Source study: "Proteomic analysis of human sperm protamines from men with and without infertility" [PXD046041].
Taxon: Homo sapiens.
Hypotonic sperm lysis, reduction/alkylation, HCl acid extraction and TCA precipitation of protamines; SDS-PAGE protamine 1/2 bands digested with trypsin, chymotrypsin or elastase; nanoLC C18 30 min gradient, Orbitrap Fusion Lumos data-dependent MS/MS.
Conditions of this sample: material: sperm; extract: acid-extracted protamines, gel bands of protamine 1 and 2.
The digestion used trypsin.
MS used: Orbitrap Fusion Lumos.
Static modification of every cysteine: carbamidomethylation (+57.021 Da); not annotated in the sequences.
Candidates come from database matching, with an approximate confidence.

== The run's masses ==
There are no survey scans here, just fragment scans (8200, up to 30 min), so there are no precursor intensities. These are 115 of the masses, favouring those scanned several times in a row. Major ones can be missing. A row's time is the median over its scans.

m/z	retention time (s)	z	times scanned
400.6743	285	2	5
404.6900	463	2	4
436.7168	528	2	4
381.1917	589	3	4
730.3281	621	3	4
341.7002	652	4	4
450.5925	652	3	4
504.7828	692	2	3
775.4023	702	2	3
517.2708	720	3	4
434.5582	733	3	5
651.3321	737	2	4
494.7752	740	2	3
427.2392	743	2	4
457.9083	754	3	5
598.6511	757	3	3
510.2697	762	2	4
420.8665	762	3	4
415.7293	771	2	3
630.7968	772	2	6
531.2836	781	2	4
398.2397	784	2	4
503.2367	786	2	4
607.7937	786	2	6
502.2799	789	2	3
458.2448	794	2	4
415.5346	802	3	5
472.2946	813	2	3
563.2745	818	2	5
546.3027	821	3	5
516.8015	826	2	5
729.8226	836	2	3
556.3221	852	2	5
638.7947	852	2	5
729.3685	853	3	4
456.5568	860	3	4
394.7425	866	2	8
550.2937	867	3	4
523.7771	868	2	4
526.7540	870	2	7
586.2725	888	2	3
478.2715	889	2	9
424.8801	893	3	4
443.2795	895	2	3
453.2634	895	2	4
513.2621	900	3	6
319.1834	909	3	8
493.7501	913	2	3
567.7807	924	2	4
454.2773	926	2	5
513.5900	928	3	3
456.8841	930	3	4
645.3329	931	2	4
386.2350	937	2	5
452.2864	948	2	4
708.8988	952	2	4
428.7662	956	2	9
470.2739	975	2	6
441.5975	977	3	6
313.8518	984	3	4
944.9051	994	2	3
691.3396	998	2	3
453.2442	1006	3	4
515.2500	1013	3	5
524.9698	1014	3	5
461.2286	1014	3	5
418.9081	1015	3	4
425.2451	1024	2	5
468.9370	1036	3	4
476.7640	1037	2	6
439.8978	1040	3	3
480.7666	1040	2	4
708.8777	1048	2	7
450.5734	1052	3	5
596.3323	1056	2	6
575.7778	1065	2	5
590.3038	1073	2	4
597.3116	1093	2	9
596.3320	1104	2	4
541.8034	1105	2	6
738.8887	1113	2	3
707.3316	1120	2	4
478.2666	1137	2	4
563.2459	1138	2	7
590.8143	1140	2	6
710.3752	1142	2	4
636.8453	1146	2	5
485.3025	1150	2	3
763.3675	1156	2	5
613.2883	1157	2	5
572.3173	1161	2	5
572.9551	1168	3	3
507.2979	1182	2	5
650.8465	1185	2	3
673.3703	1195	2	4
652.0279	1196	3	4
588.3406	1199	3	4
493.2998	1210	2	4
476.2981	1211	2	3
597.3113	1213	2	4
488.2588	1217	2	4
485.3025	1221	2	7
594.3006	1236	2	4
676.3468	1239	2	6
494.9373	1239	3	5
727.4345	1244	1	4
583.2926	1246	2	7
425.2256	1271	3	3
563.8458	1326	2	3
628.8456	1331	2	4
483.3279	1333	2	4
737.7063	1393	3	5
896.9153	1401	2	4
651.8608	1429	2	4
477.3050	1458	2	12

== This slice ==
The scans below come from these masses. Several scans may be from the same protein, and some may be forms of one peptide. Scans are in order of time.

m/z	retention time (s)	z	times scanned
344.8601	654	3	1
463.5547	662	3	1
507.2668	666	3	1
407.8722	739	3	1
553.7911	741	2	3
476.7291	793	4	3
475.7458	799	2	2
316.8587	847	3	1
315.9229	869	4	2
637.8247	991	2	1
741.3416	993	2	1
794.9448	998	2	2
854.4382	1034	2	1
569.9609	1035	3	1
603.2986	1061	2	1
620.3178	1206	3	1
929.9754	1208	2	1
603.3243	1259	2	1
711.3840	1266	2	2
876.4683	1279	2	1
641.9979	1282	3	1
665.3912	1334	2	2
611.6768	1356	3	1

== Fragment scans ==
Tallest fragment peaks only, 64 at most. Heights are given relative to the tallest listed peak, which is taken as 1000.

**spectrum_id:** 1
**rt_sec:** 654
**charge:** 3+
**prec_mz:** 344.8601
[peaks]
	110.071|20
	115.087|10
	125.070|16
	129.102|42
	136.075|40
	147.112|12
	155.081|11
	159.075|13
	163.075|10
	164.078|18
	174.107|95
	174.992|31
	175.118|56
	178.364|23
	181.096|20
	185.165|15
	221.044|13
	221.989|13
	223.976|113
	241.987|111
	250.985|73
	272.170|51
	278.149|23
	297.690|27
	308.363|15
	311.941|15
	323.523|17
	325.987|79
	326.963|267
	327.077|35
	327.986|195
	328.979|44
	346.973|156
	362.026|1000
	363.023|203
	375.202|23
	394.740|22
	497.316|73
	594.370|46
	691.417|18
Interpretation: M[Oxidation]PPPPPKPR, probability 90%
From: Cylicin-1 (CYLC1, P35663)
What each peak is: 175.118 -> y1 | 181.096 -> b2-CH4SO | 272.170 -> y2 | 278.149 -> b3-CH4SO | 297.690 -> y5^2 | 375.202 -> b4-CH4SO | 394.740 -> y7^2 | 497.316 -> y4 | 594.370 -> y5 | 691.417 -> y6

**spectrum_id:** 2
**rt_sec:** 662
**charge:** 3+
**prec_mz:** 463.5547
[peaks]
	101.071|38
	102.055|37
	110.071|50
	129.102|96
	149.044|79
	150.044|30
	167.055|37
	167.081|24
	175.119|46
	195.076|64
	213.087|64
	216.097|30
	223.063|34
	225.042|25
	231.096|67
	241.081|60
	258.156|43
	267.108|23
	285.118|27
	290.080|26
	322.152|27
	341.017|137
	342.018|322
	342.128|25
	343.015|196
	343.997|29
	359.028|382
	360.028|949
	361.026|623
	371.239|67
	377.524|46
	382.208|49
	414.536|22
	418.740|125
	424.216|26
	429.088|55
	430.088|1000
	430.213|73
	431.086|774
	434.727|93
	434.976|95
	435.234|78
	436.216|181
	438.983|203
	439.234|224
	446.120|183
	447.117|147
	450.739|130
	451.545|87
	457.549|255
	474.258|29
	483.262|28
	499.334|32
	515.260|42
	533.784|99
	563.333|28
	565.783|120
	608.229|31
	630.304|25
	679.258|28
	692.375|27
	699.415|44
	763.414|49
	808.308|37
Interpretation: EETEHAEKLM[Oxidation]R, probability 90%
From: Ferritin, mitochondrial (FTMT, Q8N4E7)
What each peak is: 102.055 -> a1 | 110.071 -> imm H | 175.119 -> y1 | 231.096 -> a2 | 241.081 -> b2-H2O | 258.156 -> y2-CH4SO | 322.152 -> y2 | 342.128 -> b3-H2O | 371.239 -> y3-CH4SO | 377.524 -> y9^3 | 382.208 -> y6^2 | 418.740 -> y7-CH4SO^2 | 435.234 -> y3 | 450.739 -> y7^2 | 457.549 -> prec-H2O^3 | 483.262 -> y8-CH4SO^2 | 499.334 -> y4-CH4SO | 515.260 -> y8^2 | 533.784 -> y9-CH4SO^2 | 563.333 -> y4 | 565.783 -> y9^2 | 608.229 -> b5-H2O | 630.304 -> y10^2 | 692.375 -> y5 | 699.415 -> y6-CH4SO | 763.414 -> y6 | 808.308 -> b7-H2O

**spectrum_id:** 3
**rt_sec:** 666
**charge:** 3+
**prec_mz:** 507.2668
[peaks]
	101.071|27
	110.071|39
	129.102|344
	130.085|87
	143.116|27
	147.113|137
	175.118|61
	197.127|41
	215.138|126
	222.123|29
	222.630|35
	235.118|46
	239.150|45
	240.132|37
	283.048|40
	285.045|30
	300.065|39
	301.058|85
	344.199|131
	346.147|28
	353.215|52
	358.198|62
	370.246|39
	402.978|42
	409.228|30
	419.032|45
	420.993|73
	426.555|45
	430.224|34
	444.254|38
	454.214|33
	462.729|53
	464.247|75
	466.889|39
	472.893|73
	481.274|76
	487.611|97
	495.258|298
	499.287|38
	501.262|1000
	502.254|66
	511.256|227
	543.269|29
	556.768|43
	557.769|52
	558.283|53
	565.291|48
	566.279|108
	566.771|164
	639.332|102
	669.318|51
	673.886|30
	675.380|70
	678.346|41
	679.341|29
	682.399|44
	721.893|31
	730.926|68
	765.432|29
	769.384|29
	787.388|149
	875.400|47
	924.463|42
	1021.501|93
Interpretation: ELKQPHTQQGPEK, probability 99%
From: Leucine-rich repeat-containing protein 37A3 (LRRC37A3, O60309)
What each peak is: 101.071 -> imm Q | 110.071 -> imm H | 129.102 -> y1-H2O | 130.085 -> y1-NH3 | 147.113 -> y1 | 215.138 -> a2 | 235.118 -> int PH | 353.215 -> b3-H2O | 358.198 -> b6-H2O^2 | 370.246 -> int LKQ | 426.555 -> y11^3 | 430.224 -> y4 | 454.214 -> y8-NH3^2 | 462.729 -> y8^2 | 481.274 -> b4-H2O | 499.287 -> b4 | 501.262 -> prec-H2O^3 | 502.254 -> y9-H2O^2 | 511.256 -> y9^2 | 558.283 -> y5 | 565.291 -> b10-H2O^2 | 566.279 -> y10-H2O^2 | 566.771 -> y10-NH3^2 | 639.332 -> y11^2 | 669.318 -> y6-NH3 | 678.346 -> b12-H2O^2 | 769.384 -> y7-H2O | 787.388 -> y7 | 924.463 -> y8 | 1021.501 -> y9

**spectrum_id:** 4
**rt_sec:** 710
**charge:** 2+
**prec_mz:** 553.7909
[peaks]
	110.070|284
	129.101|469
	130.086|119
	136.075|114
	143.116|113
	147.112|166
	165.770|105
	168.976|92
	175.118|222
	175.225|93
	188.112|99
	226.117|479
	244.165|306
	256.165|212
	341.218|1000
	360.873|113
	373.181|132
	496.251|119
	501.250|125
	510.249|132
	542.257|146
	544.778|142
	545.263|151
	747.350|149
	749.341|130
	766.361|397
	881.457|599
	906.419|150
Interpretation: PQFQQHPPK, probability 99%
From: Isoform 3 of Calcium-binding tyrosine phosphorylation-regulated protein (CABYR, O75952-3)
What each peak is: 110.070 -> imm H | 129.101 -> y1-H2O | 130.086 -> y1-NH3 | 147.112 -> y1 | 226.117 -> b2 | 244.165 -> y2 | 341.218 -> y3 | 373.181 -> b3 | 501.250 -> b4 | 544.778 -> prec-H2O^2 | 749.341 -> b6-NH3 | 766.361 -> b6 | 881.457 -> y7

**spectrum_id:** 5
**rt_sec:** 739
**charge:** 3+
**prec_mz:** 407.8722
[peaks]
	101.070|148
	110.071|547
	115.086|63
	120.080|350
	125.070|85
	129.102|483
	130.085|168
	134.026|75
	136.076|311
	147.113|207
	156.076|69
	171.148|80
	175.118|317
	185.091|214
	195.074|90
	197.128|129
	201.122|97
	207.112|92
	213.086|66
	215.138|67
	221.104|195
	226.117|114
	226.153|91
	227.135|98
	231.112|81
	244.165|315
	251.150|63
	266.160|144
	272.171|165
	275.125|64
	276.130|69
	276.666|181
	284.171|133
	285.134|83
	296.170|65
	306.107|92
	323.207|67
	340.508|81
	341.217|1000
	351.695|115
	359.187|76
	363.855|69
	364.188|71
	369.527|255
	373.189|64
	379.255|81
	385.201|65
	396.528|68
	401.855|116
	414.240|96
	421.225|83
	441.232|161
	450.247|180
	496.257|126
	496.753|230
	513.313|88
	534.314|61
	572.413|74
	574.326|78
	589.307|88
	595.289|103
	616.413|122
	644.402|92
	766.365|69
Compared with scan 4, the neutral mass is about 115.03 Da heavier. The peaks in common include scan 4's y1, y2 and y3.
Interpretation: DPQFQQHPPK, probability 98%
From: Isoform 3 of Calcium-binding tyrosine phosphorylation-regulated protein (CABYR, O75952-3)
What each peak is: 101.070 -> imm Q | 110.071 -> imm H | 120.080 -> imm F | 129.102 -> y1-H2O | 130.085 -> y1-NH3 | 147.113 -> y1 | 185.091 -> a2 | 195.074 -> b2-H2O | 213.086 -> b2 | 226.153 -> y2-H2O | 227.135 -> y2-NH3 | 244.165 -> y2 | 323.207 -> y3-H2O | 341.217 -> y3 | 359.187 -> y6-NH3^2 | 369.527 -> y9^3 | 373.189 -> int PQF | 441.232 -> y7^2 | 496.753 -> y8-NH3^2 | 589.307 -> y5-NH3 | 766.365 -> int PQFQQH

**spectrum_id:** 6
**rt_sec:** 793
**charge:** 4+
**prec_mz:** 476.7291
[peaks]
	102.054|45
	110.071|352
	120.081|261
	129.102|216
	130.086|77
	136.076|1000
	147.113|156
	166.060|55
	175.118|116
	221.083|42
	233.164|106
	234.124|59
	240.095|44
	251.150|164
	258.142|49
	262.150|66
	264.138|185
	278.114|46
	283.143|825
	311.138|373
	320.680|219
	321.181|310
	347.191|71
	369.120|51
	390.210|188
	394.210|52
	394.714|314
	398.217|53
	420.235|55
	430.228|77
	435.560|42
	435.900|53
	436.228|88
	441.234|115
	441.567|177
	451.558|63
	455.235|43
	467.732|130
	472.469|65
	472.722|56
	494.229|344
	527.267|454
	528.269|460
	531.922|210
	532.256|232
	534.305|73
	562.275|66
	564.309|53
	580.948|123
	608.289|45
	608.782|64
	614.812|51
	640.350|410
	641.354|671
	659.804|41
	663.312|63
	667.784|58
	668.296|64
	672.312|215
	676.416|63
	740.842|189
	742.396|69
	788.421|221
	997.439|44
Interpretation: YFLHQSREETEHAEK, probability 99%
From: Ferritin, mitochondrial (FTMT, Q8N4E7)
What each peak is: 102.054 -> imm E | 110.071 -> imm H | 120.081 -> imm F | 129.102 -> y1-H2O | 130.086 -> y1-NH3 | 136.076 -> imm Y | 147.113 -> y1 | 251.150 -> int LH | 258.142 -> y2-H2O | 283.143 -> a2 | 311.138 -> b2 | 347.191 -> y3 | 398.217 -> int FLH | 472.469 -> prec-NH3^4 | 472.722 -> prec-NH3^4+i | 494.229 -> y12^3 | 531.922 -> y13^3 | 532.256 -> y13^3+i | 580.948 -> y14^3 | 608.289 -> y10^2 | 663.312 -> y11-H2O^2 | 672.312 -> y11^2 | 740.842 -> y12^2

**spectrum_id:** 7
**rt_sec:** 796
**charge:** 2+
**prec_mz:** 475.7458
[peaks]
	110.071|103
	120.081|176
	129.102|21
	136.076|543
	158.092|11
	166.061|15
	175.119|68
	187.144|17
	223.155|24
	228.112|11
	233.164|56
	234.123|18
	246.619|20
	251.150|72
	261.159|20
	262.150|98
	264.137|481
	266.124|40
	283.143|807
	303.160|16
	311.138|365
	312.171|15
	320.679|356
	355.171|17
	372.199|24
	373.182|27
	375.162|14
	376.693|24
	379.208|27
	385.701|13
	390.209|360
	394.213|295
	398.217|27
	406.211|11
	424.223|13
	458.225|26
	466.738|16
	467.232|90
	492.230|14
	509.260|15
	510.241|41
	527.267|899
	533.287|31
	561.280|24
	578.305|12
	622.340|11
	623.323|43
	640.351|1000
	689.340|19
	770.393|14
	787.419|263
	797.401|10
Interpretation: YFLHQSR, probability 99%
From: Ferritin, mitochondrial (FTMT, Q8N4E7)
What each peak is: 110.071 -> imm H | 120.081 -> imm F | 136.076 -> imm Y | 158.092 -> y1-NH3 | 175.119 -> y1 | 223.155 -> int LH-CO | 233.164 -> int FL-CO | 251.150 -> int LH | 261.159 -> int FL | 262.150 -> y2 | 264.137 -> y4^2 | 266.124 -> int HQ | 283.143 -> a2 | 311.138 -> b2 | 320.679 -> y5^2 | 372.199 -> y3-H2O | 373.182 -> y3-NH3 | 379.208 -> int LHQ | 385.701 -> y6-NH3^2 | 390.209 -> y3 | 394.213 -> y6^2 | 398.217 -> int FLH | 406.211 -> b3-H2O | 424.223 -> b3 | 466.738 -> prec-H2O^2 | 467.232 -> prec-NH3^2 | 509.260 -> y4-H2O | 510.241 -> y4-NH3 | 527.267 -> y4 | 533.287 -> a4 | 561.280 -> b4 | 622.340 -> y5-H2O | 623.323 -> y5-NH3 | 640.351 -> y5 | 689.340 -> b5 | 770.393 -> y6-NH3 | 787.419 -> y6

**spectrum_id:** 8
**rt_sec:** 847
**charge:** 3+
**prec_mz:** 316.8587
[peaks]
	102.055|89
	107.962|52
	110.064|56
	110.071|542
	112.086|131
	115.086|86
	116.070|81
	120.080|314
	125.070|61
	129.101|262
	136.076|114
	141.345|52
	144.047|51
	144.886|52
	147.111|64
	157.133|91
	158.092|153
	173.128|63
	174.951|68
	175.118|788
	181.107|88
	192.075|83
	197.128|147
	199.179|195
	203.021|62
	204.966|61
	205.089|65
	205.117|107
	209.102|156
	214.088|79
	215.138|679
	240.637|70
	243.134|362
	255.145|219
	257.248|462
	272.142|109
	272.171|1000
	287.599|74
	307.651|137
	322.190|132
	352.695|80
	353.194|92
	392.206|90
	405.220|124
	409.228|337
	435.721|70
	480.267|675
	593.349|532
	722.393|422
Interpretation: IIELAHPR, probability 99%
From: Sperm microtubule associated protein 2-like (SPMAP2L, P0DJG4)
What each peak is: 102.055 -> imm E | 110.071 -> imm H | 112.086 -> imm R-NH3 | 158.092 -> y1-NH3 | 175.118 -> y1 | 181.107 -> int AH-CO | 199.179 -> a2 | 205.117 -> y3^2 | 209.102 -> int AH | 215.138 -> int IE-CO | 240.637 -> y4^2 | 243.134 -> int IE | 255.145 -> y2-NH3 | 272.171 -> y2 | 322.190 -> int LAH | 352.695 -> y6-H2O^2 | 392.206 -> y3-NH3 | 409.228 -> y3 | 480.267 -> y4 | 593.349 -> y5 | 722.393 -> y6

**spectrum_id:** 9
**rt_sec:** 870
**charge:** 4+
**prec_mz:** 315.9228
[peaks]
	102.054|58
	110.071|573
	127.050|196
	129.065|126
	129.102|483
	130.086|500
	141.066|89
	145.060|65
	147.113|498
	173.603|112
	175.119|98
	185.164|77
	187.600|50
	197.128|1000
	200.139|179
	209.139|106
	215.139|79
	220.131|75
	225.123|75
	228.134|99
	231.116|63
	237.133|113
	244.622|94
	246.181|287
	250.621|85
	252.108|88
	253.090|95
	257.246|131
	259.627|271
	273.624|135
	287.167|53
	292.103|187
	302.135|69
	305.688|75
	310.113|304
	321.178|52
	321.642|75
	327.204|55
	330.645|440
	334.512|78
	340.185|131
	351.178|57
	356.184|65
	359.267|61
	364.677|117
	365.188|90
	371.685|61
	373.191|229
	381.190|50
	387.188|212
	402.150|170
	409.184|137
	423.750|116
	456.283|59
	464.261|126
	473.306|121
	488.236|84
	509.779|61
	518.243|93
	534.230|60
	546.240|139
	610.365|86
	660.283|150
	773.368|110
Interpretation: ELGDHVHNLVK, probability 99%
From: Ferritin, mitochondrial (FTMT, Q8N4E7)
What each peak is: 102.054 -> a1 | 110.071 -> imm H | 129.102 -> y1-H2O | 130.086 -> y1-NH3 | 147.113 -> y1 | 215.139 -> a2 | 225.123 -> b2-H2O | 246.181 -> y2 | 305.688 -> y5^2 | 310.113 -> int GDH | 321.178 -> y8^3 | 327.204 -> int NLV | 340.185 -> y9^3 | 351.178 -> int VHN | 359.267 -> y3 | 409.184 -> int GDHV | 423.750 -> y7^2 | 456.283 -> y4-NH3 | 464.261 -> int VHNL | 473.306 -> y4 | 488.236 -> int HVHN | 509.779 -> y9^2 | 534.230 -> b5-H2O | 610.365 -> y5

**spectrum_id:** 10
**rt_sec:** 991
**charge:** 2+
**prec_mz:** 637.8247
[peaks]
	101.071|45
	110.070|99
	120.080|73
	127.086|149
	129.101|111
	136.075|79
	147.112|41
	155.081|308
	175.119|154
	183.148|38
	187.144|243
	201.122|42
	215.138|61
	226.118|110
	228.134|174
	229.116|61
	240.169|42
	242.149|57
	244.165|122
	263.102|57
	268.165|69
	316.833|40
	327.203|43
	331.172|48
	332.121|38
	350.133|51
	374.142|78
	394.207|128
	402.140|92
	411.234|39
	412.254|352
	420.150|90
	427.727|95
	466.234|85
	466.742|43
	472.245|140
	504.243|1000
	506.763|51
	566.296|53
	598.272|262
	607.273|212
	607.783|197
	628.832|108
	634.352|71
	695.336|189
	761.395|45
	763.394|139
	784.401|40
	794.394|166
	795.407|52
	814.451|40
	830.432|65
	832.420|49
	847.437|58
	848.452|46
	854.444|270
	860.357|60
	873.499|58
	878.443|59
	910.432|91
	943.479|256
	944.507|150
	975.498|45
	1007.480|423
Interpretation: GPIPM[Oxidation]EGLTTSR, probability 99%
From: Stabilizer of axonemal microtubules 1 (SAXO1, Q8IYX7)
What each peak is: 127.086 -> a2 | 155.081 -> b2 | 175.119 -> y1 | 240.169 -> a3 | 268.165 -> b3 | 472.245 -> y9-CH4SO^2 | 504.243 -> y9^2 | 634.352 -> y6 | 763.394 -> y7 | 848.452 -> b9-CH4SO | 910.432 -> y8 | 943.479 -> y9-CH4SO | 1007.480 -> y9

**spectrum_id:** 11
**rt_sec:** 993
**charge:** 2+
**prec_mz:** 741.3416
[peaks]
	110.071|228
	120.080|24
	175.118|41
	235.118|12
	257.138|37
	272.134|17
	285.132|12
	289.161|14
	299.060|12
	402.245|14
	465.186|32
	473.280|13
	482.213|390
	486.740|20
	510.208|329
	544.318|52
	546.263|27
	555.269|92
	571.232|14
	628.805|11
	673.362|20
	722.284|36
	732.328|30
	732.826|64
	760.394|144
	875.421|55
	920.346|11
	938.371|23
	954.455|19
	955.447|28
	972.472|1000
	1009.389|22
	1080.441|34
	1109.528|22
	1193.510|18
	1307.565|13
Interpretation: [Gln->pyro-Glu]-QNFHPDSEAAINR, probability 99%
From: Ferritin, mitochondrial (FTMT, Q8N4E7)
What each peak is: 110.071 -> imm H | 120.080 -> imm F | 175.118 -> y1 | 235.118 -> int HP | 257.138 -> int FH-CO | 272.134 -> y2-NH3 | 285.132 -> int FH | 289.161 -> y2 | 402.245 -> y3 | 473.280 -> y4 | 482.213 -> a4 | 486.740 -> y9^2 | 510.208 -> b4 | 544.318 -> y5 | 546.263 -> y10-H2O^2 | 555.269 -> y10^2 | 571.232 -> int PDSEAA | 628.805 -> y11^2 | 673.362 -> y6 | 722.284 -> b6 | 732.328 -> prec-H2O^2 | 732.826 -> prec-NH3^2 | 760.394 -> y7 | 875.421 -> y8 | 920.346 -> b8-H2O | 954.455 -> y9-H2O | 955.447 -> y9-NH3 | 972.472 -> y9 | 1080.441 -> b10 | 1109.528 -> y10 | 1193.510 -> b11 | 1307.565 -> b12

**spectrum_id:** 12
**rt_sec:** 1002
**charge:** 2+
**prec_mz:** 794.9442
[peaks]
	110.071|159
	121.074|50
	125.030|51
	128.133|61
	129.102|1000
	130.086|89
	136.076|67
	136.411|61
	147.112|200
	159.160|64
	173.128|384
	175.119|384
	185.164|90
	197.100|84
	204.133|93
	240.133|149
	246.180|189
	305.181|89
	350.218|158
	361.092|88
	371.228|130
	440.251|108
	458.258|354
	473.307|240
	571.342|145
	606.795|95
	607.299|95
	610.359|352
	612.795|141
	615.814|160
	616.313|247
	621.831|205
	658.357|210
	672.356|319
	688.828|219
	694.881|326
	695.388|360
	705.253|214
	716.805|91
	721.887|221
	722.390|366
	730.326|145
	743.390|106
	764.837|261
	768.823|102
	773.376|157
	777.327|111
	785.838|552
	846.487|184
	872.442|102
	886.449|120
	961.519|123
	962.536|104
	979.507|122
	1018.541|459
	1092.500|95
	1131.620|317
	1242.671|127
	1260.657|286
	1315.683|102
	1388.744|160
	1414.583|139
Against scan 9, this peptide measures about 328.21 Da heavier. Recurring here: that scan's y1, y2, y4 and y5.
Interpretation: SIKELGDHVHNLVK, probability 99%
From: Ferritin, mitochondrial (FTMT, Q8N4E7)
What each peak is: 110.071 -> imm H | 129.102 -> y1-H2O | 130.086 -> y1-NH3 | 147.112 -> y1 | 173.128 -> a2 | 246.180 -> y2 | 371.228 -> int IKE | 440.251 -> b4-H2O | 458.258 -> b4 | 473.307 -> y4 | 571.342 -> b5 | 606.795 -> b11-H2O^2 | 607.299 -> b11-NH3^2 | 610.359 -> y5 | 615.814 -> b11^2 | 621.831 -> y11-H2O^2 | 672.356 -> b12^2 | 694.881 -> y12^2 | 695.388 -> y12^2+i | 721.887 -> b13^2 | 722.390 -> b13^2+i | 743.390 -> b7 | 846.487 -> y7 | 961.519 -> y8 | 979.507 -> b9 | 1018.541 -> y9 | 1131.620 -> y10 | 1242.671 -> y11-H2O | 1260.657 -> y11 | 1388.744 -> y12

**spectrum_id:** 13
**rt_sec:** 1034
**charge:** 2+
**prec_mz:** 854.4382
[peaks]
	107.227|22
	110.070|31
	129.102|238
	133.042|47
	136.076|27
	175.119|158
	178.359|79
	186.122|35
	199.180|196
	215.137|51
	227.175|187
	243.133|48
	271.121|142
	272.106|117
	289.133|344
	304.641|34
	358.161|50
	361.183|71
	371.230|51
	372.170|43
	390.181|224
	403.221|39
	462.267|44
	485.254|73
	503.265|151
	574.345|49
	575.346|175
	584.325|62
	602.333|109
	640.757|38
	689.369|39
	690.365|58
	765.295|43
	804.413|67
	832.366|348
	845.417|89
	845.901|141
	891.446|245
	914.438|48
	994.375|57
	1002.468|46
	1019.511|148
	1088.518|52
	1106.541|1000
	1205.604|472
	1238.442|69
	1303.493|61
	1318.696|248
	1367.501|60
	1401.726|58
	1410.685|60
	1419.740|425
Interpretation: CKTLVSQSNDLSSLR, probability 99%
From: Sperm acrosome-associated protein 9 (SPACA9, Q96E40)
What each peak is: 133.042 -> a1 | 175.119 -> y1 | 215.137 -> int TL | 271.121 -> b2-H2O | 272.106 -> b2-NH3 | 289.133 -> b2 | 372.170 -> b3-H2O | 390.181 -> b3 | 462.267 -> y4 | 485.254 -> b4-H2O | 503.265 -> b4 | 575.346 -> y5 | 584.325 -> b5-H2O | 602.333 -> b5 | 689.369 -> b6 | 804.413 -> y7 | 891.446 -> y8 | 1019.511 -> y9 | 1106.541 -> y10 | 1205.604 -> y11 | 1318.696 -> y12 | 1401.726 -> y13-H2O | 1419.740 -> y13

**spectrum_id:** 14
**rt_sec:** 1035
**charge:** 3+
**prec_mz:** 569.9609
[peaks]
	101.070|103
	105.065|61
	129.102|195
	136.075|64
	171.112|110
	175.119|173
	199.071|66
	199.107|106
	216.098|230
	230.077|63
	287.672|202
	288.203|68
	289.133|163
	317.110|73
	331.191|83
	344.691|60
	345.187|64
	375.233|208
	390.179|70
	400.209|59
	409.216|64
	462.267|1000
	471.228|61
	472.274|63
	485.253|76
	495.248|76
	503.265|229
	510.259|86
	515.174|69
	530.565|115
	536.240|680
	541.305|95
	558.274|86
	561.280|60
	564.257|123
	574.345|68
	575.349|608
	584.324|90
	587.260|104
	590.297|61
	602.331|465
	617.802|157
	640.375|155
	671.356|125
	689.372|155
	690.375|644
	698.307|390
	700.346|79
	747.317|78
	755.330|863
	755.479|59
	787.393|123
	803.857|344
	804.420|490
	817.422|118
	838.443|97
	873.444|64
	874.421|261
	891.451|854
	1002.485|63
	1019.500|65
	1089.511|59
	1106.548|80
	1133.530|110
The same neutral mass as scan 13, in a different charge state and at about the same time. Shared peaks include that scan's b6, y1, y4, y5, y7, y8, y9 and y10.
Interpretation: CKTLVSQSNDLSSLR, probability 99%
From: Sperm acrosome-associated protein 9 (SPACA9, Q96E40)
What each peak is: 101.070 -> imm Q | 175.119 -> y1 | 216.098 -> int SQ | 230.077 -> int ND | 288.203 -> y2 | 289.133 -> b2 | 317.110 -> int SND | 345.187 -> b6^2 | 375.233 -> y3 | 390.179 -> b3 | 400.209 -> b7-H2O^2 | 409.216 -> b7^2 | 462.267 -> y4 | 485.253 -> b4-H2O | 503.265 -> b4 | 510.259 -> y9^2 | 575.349 -> y5 | 584.324 -> b5-H2O | 602.331 -> b5 | 671.356 -> b6-H2O | 689.372 -> b6 | 690.375 -> y6 | 787.393 -> y7-NH3 | 804.420 -> y7 | 817.422 -> b7 | 873.444 -> y8-H2O | 874.421 -> y8-NH3 | 891.451 -> y8 | 1002.485 -> y9-NH3 | 1019.500 -> y9 | 1089.511 -> y10-NH3 | 1106.548 -> y10 | 1133.530 -> b10

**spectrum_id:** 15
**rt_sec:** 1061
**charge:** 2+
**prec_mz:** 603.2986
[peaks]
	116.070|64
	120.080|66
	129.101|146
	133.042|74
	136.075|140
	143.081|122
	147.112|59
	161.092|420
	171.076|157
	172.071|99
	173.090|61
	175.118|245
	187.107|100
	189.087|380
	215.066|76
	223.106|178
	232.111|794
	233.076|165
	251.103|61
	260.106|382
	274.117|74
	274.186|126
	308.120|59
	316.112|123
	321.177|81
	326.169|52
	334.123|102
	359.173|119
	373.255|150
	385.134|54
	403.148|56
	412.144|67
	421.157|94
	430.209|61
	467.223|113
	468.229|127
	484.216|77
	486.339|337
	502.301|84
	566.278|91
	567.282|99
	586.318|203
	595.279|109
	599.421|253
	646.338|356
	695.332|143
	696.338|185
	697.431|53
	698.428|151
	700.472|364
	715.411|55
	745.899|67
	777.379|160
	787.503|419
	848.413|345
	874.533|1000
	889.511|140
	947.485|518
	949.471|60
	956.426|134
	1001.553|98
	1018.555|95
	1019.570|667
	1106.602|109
Interpretation: unidentified

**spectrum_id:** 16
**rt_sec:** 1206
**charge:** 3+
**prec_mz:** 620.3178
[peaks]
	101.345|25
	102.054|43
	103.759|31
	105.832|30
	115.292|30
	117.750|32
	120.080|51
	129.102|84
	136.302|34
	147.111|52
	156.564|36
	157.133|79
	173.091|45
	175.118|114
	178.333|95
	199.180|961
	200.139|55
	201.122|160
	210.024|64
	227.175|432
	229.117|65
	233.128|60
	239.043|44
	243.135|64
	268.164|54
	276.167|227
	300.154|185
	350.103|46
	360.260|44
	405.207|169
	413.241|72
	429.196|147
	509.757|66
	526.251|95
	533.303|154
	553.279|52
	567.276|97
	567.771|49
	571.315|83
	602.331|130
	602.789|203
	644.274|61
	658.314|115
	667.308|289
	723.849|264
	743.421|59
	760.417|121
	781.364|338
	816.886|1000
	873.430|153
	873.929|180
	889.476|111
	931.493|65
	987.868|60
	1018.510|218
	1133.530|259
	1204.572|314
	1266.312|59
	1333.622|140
Interpretation: ILADIEADEENLKETR, probability 99%
From: Protein FAM161A (FAM161A, Q3B820)
What each peak is: 102.054 -> imm E | 175.118 -> y1 | 199.180 -> a2 | 201.122 -> int DI-CO | 227.175 -> b2 | 229.117 -> int DI | 276.167 -> y2 | 300.154 -> int LAD | 405.207 -> y3 | 413.241 -> b4 | 429.196 -> int ADIE | 509.757 -> y8^2 | 533.303 -> y4 | 567.276 -> y9^2 | 602.789 -> y10^2 | 658.314 -> y11-H2O^2 | 667.308 -> y11^2 | 723.849 -> y12^2 | 760.417 -> y6 | 781.364 -> y13^2 | 816.886 -> y14^2 | 873.430 -> y15^2 | 873.929 -> y15^2+i | 889.476 -> y7 | 1018.510 -> y8 | 1133.530 -> y9 | 1204.572 -> y10 | 1333.622 -> y11

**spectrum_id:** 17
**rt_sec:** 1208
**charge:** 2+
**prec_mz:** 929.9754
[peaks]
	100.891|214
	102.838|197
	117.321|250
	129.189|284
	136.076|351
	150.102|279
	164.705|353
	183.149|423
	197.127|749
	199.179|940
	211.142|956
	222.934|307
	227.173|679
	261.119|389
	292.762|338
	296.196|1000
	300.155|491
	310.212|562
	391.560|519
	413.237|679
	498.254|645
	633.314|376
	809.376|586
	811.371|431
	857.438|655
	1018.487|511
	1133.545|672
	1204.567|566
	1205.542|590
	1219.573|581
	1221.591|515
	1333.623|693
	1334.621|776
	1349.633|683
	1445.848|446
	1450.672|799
Same neutral mass as scan 16, in a different charge state and at about the same time. Shared peaks include that scan's b2, b4, y9, y10 and y11.
Interpretation: ILADIEADEENLKETR, probability 90%
From: Protein FAM161A (FAM161A, Q3B820)
What each peak is: 199.179 -> a2 | 227.173 -> b2 | 300.155 -> int LAD | 413.237 -> b4 | 1133.545 -> y9 | 1204.567 -> y10 | 1333.623 -> y11 | 1334.621 -> y11+i

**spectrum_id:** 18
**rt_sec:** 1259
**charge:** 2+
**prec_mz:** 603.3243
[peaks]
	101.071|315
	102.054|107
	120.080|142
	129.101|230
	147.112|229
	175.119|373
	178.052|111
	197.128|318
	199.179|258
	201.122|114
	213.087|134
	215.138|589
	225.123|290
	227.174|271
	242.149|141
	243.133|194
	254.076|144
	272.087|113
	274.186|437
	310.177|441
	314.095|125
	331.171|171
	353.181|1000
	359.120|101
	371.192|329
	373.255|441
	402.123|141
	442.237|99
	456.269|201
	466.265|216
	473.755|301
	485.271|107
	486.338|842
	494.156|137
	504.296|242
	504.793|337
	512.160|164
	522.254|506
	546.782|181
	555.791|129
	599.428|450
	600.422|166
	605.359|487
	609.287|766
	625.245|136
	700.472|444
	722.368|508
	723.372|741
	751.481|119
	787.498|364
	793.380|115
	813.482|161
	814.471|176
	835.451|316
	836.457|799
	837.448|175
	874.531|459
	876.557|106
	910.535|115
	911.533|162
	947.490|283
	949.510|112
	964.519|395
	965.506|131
Interpretation: ELQLLSPDYK, probability 99%
From: Uncharacterized protein C10orf120 (C10orf120, Q5SQS8)
What each peak is: 101.071 -> imm Q | 102.054 -> a1 | 129.101 -> y1-H2O | 147.112 -> y1 | 215.138 -> a2 | 225.123 -> b2-H2O | 243.133 -> b2 | 310.177 -> y2 | 353.181 -> b3-H2O | 371.192 -> b3 | 466.265 -> b4-H2O | 522.254 -> y4 | 609.287 -> y5 | 722.368 -> y6 | 835.451 -> y7

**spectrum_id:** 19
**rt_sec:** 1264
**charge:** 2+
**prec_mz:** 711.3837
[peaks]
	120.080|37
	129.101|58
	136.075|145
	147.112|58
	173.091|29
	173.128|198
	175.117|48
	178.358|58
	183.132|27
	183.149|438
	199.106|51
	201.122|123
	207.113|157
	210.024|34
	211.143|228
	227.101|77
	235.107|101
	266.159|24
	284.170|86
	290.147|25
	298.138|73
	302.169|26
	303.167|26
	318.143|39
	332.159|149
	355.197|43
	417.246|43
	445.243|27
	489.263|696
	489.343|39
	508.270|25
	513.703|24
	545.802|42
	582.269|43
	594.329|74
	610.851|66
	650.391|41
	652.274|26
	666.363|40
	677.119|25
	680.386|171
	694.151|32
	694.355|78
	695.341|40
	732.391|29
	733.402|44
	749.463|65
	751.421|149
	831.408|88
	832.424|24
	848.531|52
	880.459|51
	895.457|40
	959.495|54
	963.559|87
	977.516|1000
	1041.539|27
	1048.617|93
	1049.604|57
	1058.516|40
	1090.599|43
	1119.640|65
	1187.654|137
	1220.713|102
Interpretation: YAPLPEAPWIHK, probability 99%
From: Cylicin-1 (CYLC1, P35663)
What each peak is: 129.101 -> y1-H2O | 136.075 -> imm Y | 147.112 -> y1 | 183.149 -> int PL-CO | 199.106 -> int PE-CO | 207.113 -> a2 | 211.143 -> int PL | 227.101 -> int PE | 235.107 -> b2 | 266.159 -> y2-H2O | 284.170 -> y2 | 298.138 -> int PEA | 332.159 -> b3 | 417.246 -> a4 | 445.243 -> b4 | 489.263 -> y8^2 | 545.802 -> y9^2 | 594.329 -> y10^2 | 680.386 -> y5 | 694.355 -> int PEAPWI | 751.421 -> y6 | 880.459 -> y7 | 959.495 -> y8-H2O | 977.516 -> y8 | 1090.599 -> y9 | 1187.654 -> y10

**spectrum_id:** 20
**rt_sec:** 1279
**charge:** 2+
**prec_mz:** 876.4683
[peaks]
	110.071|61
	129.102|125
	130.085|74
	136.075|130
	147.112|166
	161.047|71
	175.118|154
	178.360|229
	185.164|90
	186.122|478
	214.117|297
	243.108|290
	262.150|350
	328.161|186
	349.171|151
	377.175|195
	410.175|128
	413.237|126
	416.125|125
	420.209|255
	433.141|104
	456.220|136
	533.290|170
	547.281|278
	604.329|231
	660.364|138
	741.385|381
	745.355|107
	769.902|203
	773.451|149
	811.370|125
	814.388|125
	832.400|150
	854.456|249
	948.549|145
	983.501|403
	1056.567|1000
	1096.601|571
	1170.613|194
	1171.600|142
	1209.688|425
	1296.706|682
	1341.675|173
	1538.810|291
Interpretation: NVNQSLLELHALASDK, probability 99%
From: Ferritin, mitochondrial (FTMT, Q8N4E7)
What each peak is: 110.071 -> imm H | 129.102 -> y1-H2O | 130.085 -> y1-NH3 | 147.112 -> y1 | 186.122 -> a2 | 214.117 -> b2 | 243.108 -> int NQ | 328.161 -> b3 | 349.171 -> y3 | 420.209 -> y4 | 456.220 -> b4 | 533.290 -> y5 | 604.329 -> y6 | 741.385 -> y7 | 769.902 -> y14^2 | 854.456 -> y8 | 983.501 -> y9 | 1096.601 -> y10 | 1209.688 -> y11 | 1296.706 -> y12 | 1538.810 -> y14

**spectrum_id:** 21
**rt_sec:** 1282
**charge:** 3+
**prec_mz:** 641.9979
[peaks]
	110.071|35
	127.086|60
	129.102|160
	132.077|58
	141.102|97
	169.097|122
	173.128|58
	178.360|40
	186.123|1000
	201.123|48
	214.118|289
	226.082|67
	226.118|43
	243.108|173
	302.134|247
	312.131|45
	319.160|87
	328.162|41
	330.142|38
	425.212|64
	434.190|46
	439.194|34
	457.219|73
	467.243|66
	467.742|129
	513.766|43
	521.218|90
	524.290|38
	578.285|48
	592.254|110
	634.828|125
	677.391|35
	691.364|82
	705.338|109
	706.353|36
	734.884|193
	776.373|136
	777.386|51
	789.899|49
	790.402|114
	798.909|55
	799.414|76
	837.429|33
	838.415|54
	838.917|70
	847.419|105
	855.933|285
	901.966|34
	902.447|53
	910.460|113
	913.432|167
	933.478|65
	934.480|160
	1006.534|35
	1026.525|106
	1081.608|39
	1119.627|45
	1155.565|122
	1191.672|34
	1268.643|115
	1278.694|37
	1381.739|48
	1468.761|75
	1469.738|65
Relative to scan 20, this peptide measures about 172.05 Da heavier. The peaks in common include that scan's b2 and b3. Shifted by that mass: scan 20's y1 to 319.160 (y3 here), y3 to 521.218 (y5 here), y4 to 592.254 (y6 here), y5 to 705.338 (y7 here), y6 to 776.373 (y8 here).
Interpretation: NVNQSLLELHALASDKGD, probability 99%
From: Ferritin, mitochondrial (FTMT, Q8N4E7)
What each peak is: 110.071 -> imm H | 173.128 -> int SL-CO | 186.123 -> a2 | 201.123 -> int SL | 214.118 -> b2 | 243.108 -> int NQ | 302.134 -> y3-NH3 | 312.131 -> int NQS-H2O | 319.160 -> y3 | 328.162 -> b3 | 330.142 -> int NQS | 434.190 -> y4 | 439.194 -> b4-NH3 | 457.219 -> y9^2 | 513.766 -> y10^2 | 521.218 -> y5 | 578.285 -> y11^2 | 592.254 -> y6 | 634.828 -> y12^2 | 691.364 -> y13^2 | 705.338 -> y7 | 734.884 -> y14^2 | 776.373 -> y8 | 789.899 -> y15-H2O^2 | 790.402 -> y15-NH3^2 | 798.909 -> y15^2 | 799.414 -> y15^2+i | 847.419 -> y16-NH3^2 | 855.933 -> y16^2 | 913.432 -> y9 | 1026.525 -> y10 | 1155.565 -> y11 | 1268.643 -> y12 | 1381.739 -> y13 | 1468.761 -> y14

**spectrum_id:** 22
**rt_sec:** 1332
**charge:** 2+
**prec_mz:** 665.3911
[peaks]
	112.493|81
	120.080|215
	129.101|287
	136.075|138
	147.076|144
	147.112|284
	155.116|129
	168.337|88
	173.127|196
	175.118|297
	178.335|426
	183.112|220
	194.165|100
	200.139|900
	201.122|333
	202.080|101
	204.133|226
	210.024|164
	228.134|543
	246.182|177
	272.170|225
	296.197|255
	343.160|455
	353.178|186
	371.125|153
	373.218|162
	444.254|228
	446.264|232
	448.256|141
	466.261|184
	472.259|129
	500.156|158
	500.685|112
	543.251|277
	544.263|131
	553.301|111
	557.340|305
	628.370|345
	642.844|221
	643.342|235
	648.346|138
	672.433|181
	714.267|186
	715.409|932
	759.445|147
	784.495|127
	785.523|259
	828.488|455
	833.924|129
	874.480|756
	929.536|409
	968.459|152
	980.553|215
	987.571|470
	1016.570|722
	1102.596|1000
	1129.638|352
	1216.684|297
Interpretation: ISLSTLSAIATPR, probability 99%
From: Sperm microtubule associated protein 2-like (SPMAP2L, P0DJG4)
What each peak is: 173.127 -> a2 | 175.118 -> y1 | 183.112 -> b2-H2O | 201.122 -> b2 | 272.170 -> y2 | 296.197 -> b3-H2O | 373.218 -> y3 | 444.254 -> y4 | 557.340 -> y5 | 628.370 -> y6 | 715.409 -> y7 | 828.488 -> y8 | 929.536 -> y9 | 1016.570 -> y10 | 1216.684 -> y12

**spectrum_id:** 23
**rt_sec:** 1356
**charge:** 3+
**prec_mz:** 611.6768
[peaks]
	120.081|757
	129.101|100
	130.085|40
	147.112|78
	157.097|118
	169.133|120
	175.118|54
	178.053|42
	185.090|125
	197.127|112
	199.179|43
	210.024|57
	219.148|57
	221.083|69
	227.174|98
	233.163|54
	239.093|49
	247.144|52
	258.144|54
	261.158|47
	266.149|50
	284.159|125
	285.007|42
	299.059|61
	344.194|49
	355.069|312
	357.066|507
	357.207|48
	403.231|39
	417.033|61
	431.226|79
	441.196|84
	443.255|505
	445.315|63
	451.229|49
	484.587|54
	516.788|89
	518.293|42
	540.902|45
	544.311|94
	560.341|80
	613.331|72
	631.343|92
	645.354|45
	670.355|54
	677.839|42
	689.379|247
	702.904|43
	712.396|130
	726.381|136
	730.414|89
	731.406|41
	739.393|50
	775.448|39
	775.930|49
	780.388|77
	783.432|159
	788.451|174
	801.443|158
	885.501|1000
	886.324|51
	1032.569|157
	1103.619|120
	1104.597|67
Interpretation: SPVFLSVAFPVEDVAKK, probability 98%
From: Isoform 3 of Calcium-binding tyrosine phosphorylation-regulated protein (CABYR, O75952-3)
What each peak is: 120.081 -> imm F | 129.101 -> y1-H2O | 130.085 -> y1-NH3 | 147.112 -> y1 | 157.097 -> a2 | 169.133 -> int PV-CO | 185.090 -> b2 | 197.127 -> int PV | 219.148 -> int VF-CO | 233.163 -> int FL-CO | 247.144 -> int VF | 258.144 -> int SVA | 261.158 -> int FL | 266.149 -> b3-H2O | 284.159 -> b3 | 344.194 -> int PVF | 403.231 -> a4 | 431.226 -> b4 | 441.196 -> int PVED | 443.255 -> y8^2 | 445.315 -> y4 | 516.788 -> y9^2 | 544.311 -> b5 | 560.341 -> y5 | 613.331 -> b6-H2O | 631.343 -> b6 | 645.354 -> y12^2 | 689.379 -> y6 | 712.396 -> b7-H2O | 730.414 -> b7 | 775.448 -> y14^2 | 783.432 -> b8-H2O | 788.451 -> y7 | 801.443 -> b8 | 885.501 -> y8 | 1032.569 -> y9 | 1103.619 -> y10

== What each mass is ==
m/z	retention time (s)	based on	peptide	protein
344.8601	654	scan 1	M[Oxidation]PPPPPKPR	CYLC1
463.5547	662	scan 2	EETEHAEKLM[Oxidation]R	FTMT
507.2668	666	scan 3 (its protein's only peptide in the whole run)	ELKQPHTQQGPEK	LRRC37A3 (rests on one peptide)
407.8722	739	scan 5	DPQFQQHPPK	CABYR
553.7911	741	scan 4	PQFQQHPPK	CABYR
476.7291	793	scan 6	YFLHQSREETEHAEK	FTMT
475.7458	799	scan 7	YFLHQSR	FTMT
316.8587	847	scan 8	IIELAHPR	SPMAP2L
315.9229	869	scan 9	ELGDHVHNLVK	FTMT
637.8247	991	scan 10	GPIPM[Oxidation]EGLTTSR	SAXO1
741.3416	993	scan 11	[Gln->pyro-Glu]-QNFHPDSEAAINR	FTMT
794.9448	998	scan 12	SIKELGDHVHNLVK	FTMT
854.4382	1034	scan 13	CKTLVSQSNDLSSLR	SPACA9
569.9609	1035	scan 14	CKTLVSQSNDLSSLR	SPACA9
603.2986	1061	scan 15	unassigned	-
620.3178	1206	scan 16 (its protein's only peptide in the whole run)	ILADIEADEENLKETR	FAM161A (rests on one peptide)
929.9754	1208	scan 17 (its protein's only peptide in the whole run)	ILADIEADEENLKETR	FAM161A (rests on one peptide)
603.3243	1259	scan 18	ELQLLSPDYK	C10orf120
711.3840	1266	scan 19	YAPLPEAPWIHK	CYLC1
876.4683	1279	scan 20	NVNQSLLELHALASDK	FTMT
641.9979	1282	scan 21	NVNQSLLELHALASDKGD	FTMT
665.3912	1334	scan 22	ISLSTLSAIATPR	SPMAP2L
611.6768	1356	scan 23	SPVFLSVAFPVEDVAKK	CABYR

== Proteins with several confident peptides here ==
- Scans 1 and 19: 2 peptides of Cylicin-1 (CYLC1, P35663). These scans cover residues 629-649 of its 651 residues.
- Scans 2, 6, 7, 9, 11, 12, 20 and 21: 8 peptides of Ferritin, mitochondrial (FTMT, Q8N4E7). These scans cover residues 70-82, 114-131, 169-186 and 204-217 of its 242 residues.
- Scans 4, 5 and 23: 3 peptides of Isoform 3 of Calcium-binding tyrosine phosphorylation-regulated protein (CABYR, O75952-3). These scans cover residues 232-241 and 328-344 of its 379 residues.
- Scans 8 and 22: 2 peptides of Sperm microtubule associated protein 2-like (SPMAP2L, P0DJG4). These scans cover residues 330-350 of its 465 residues.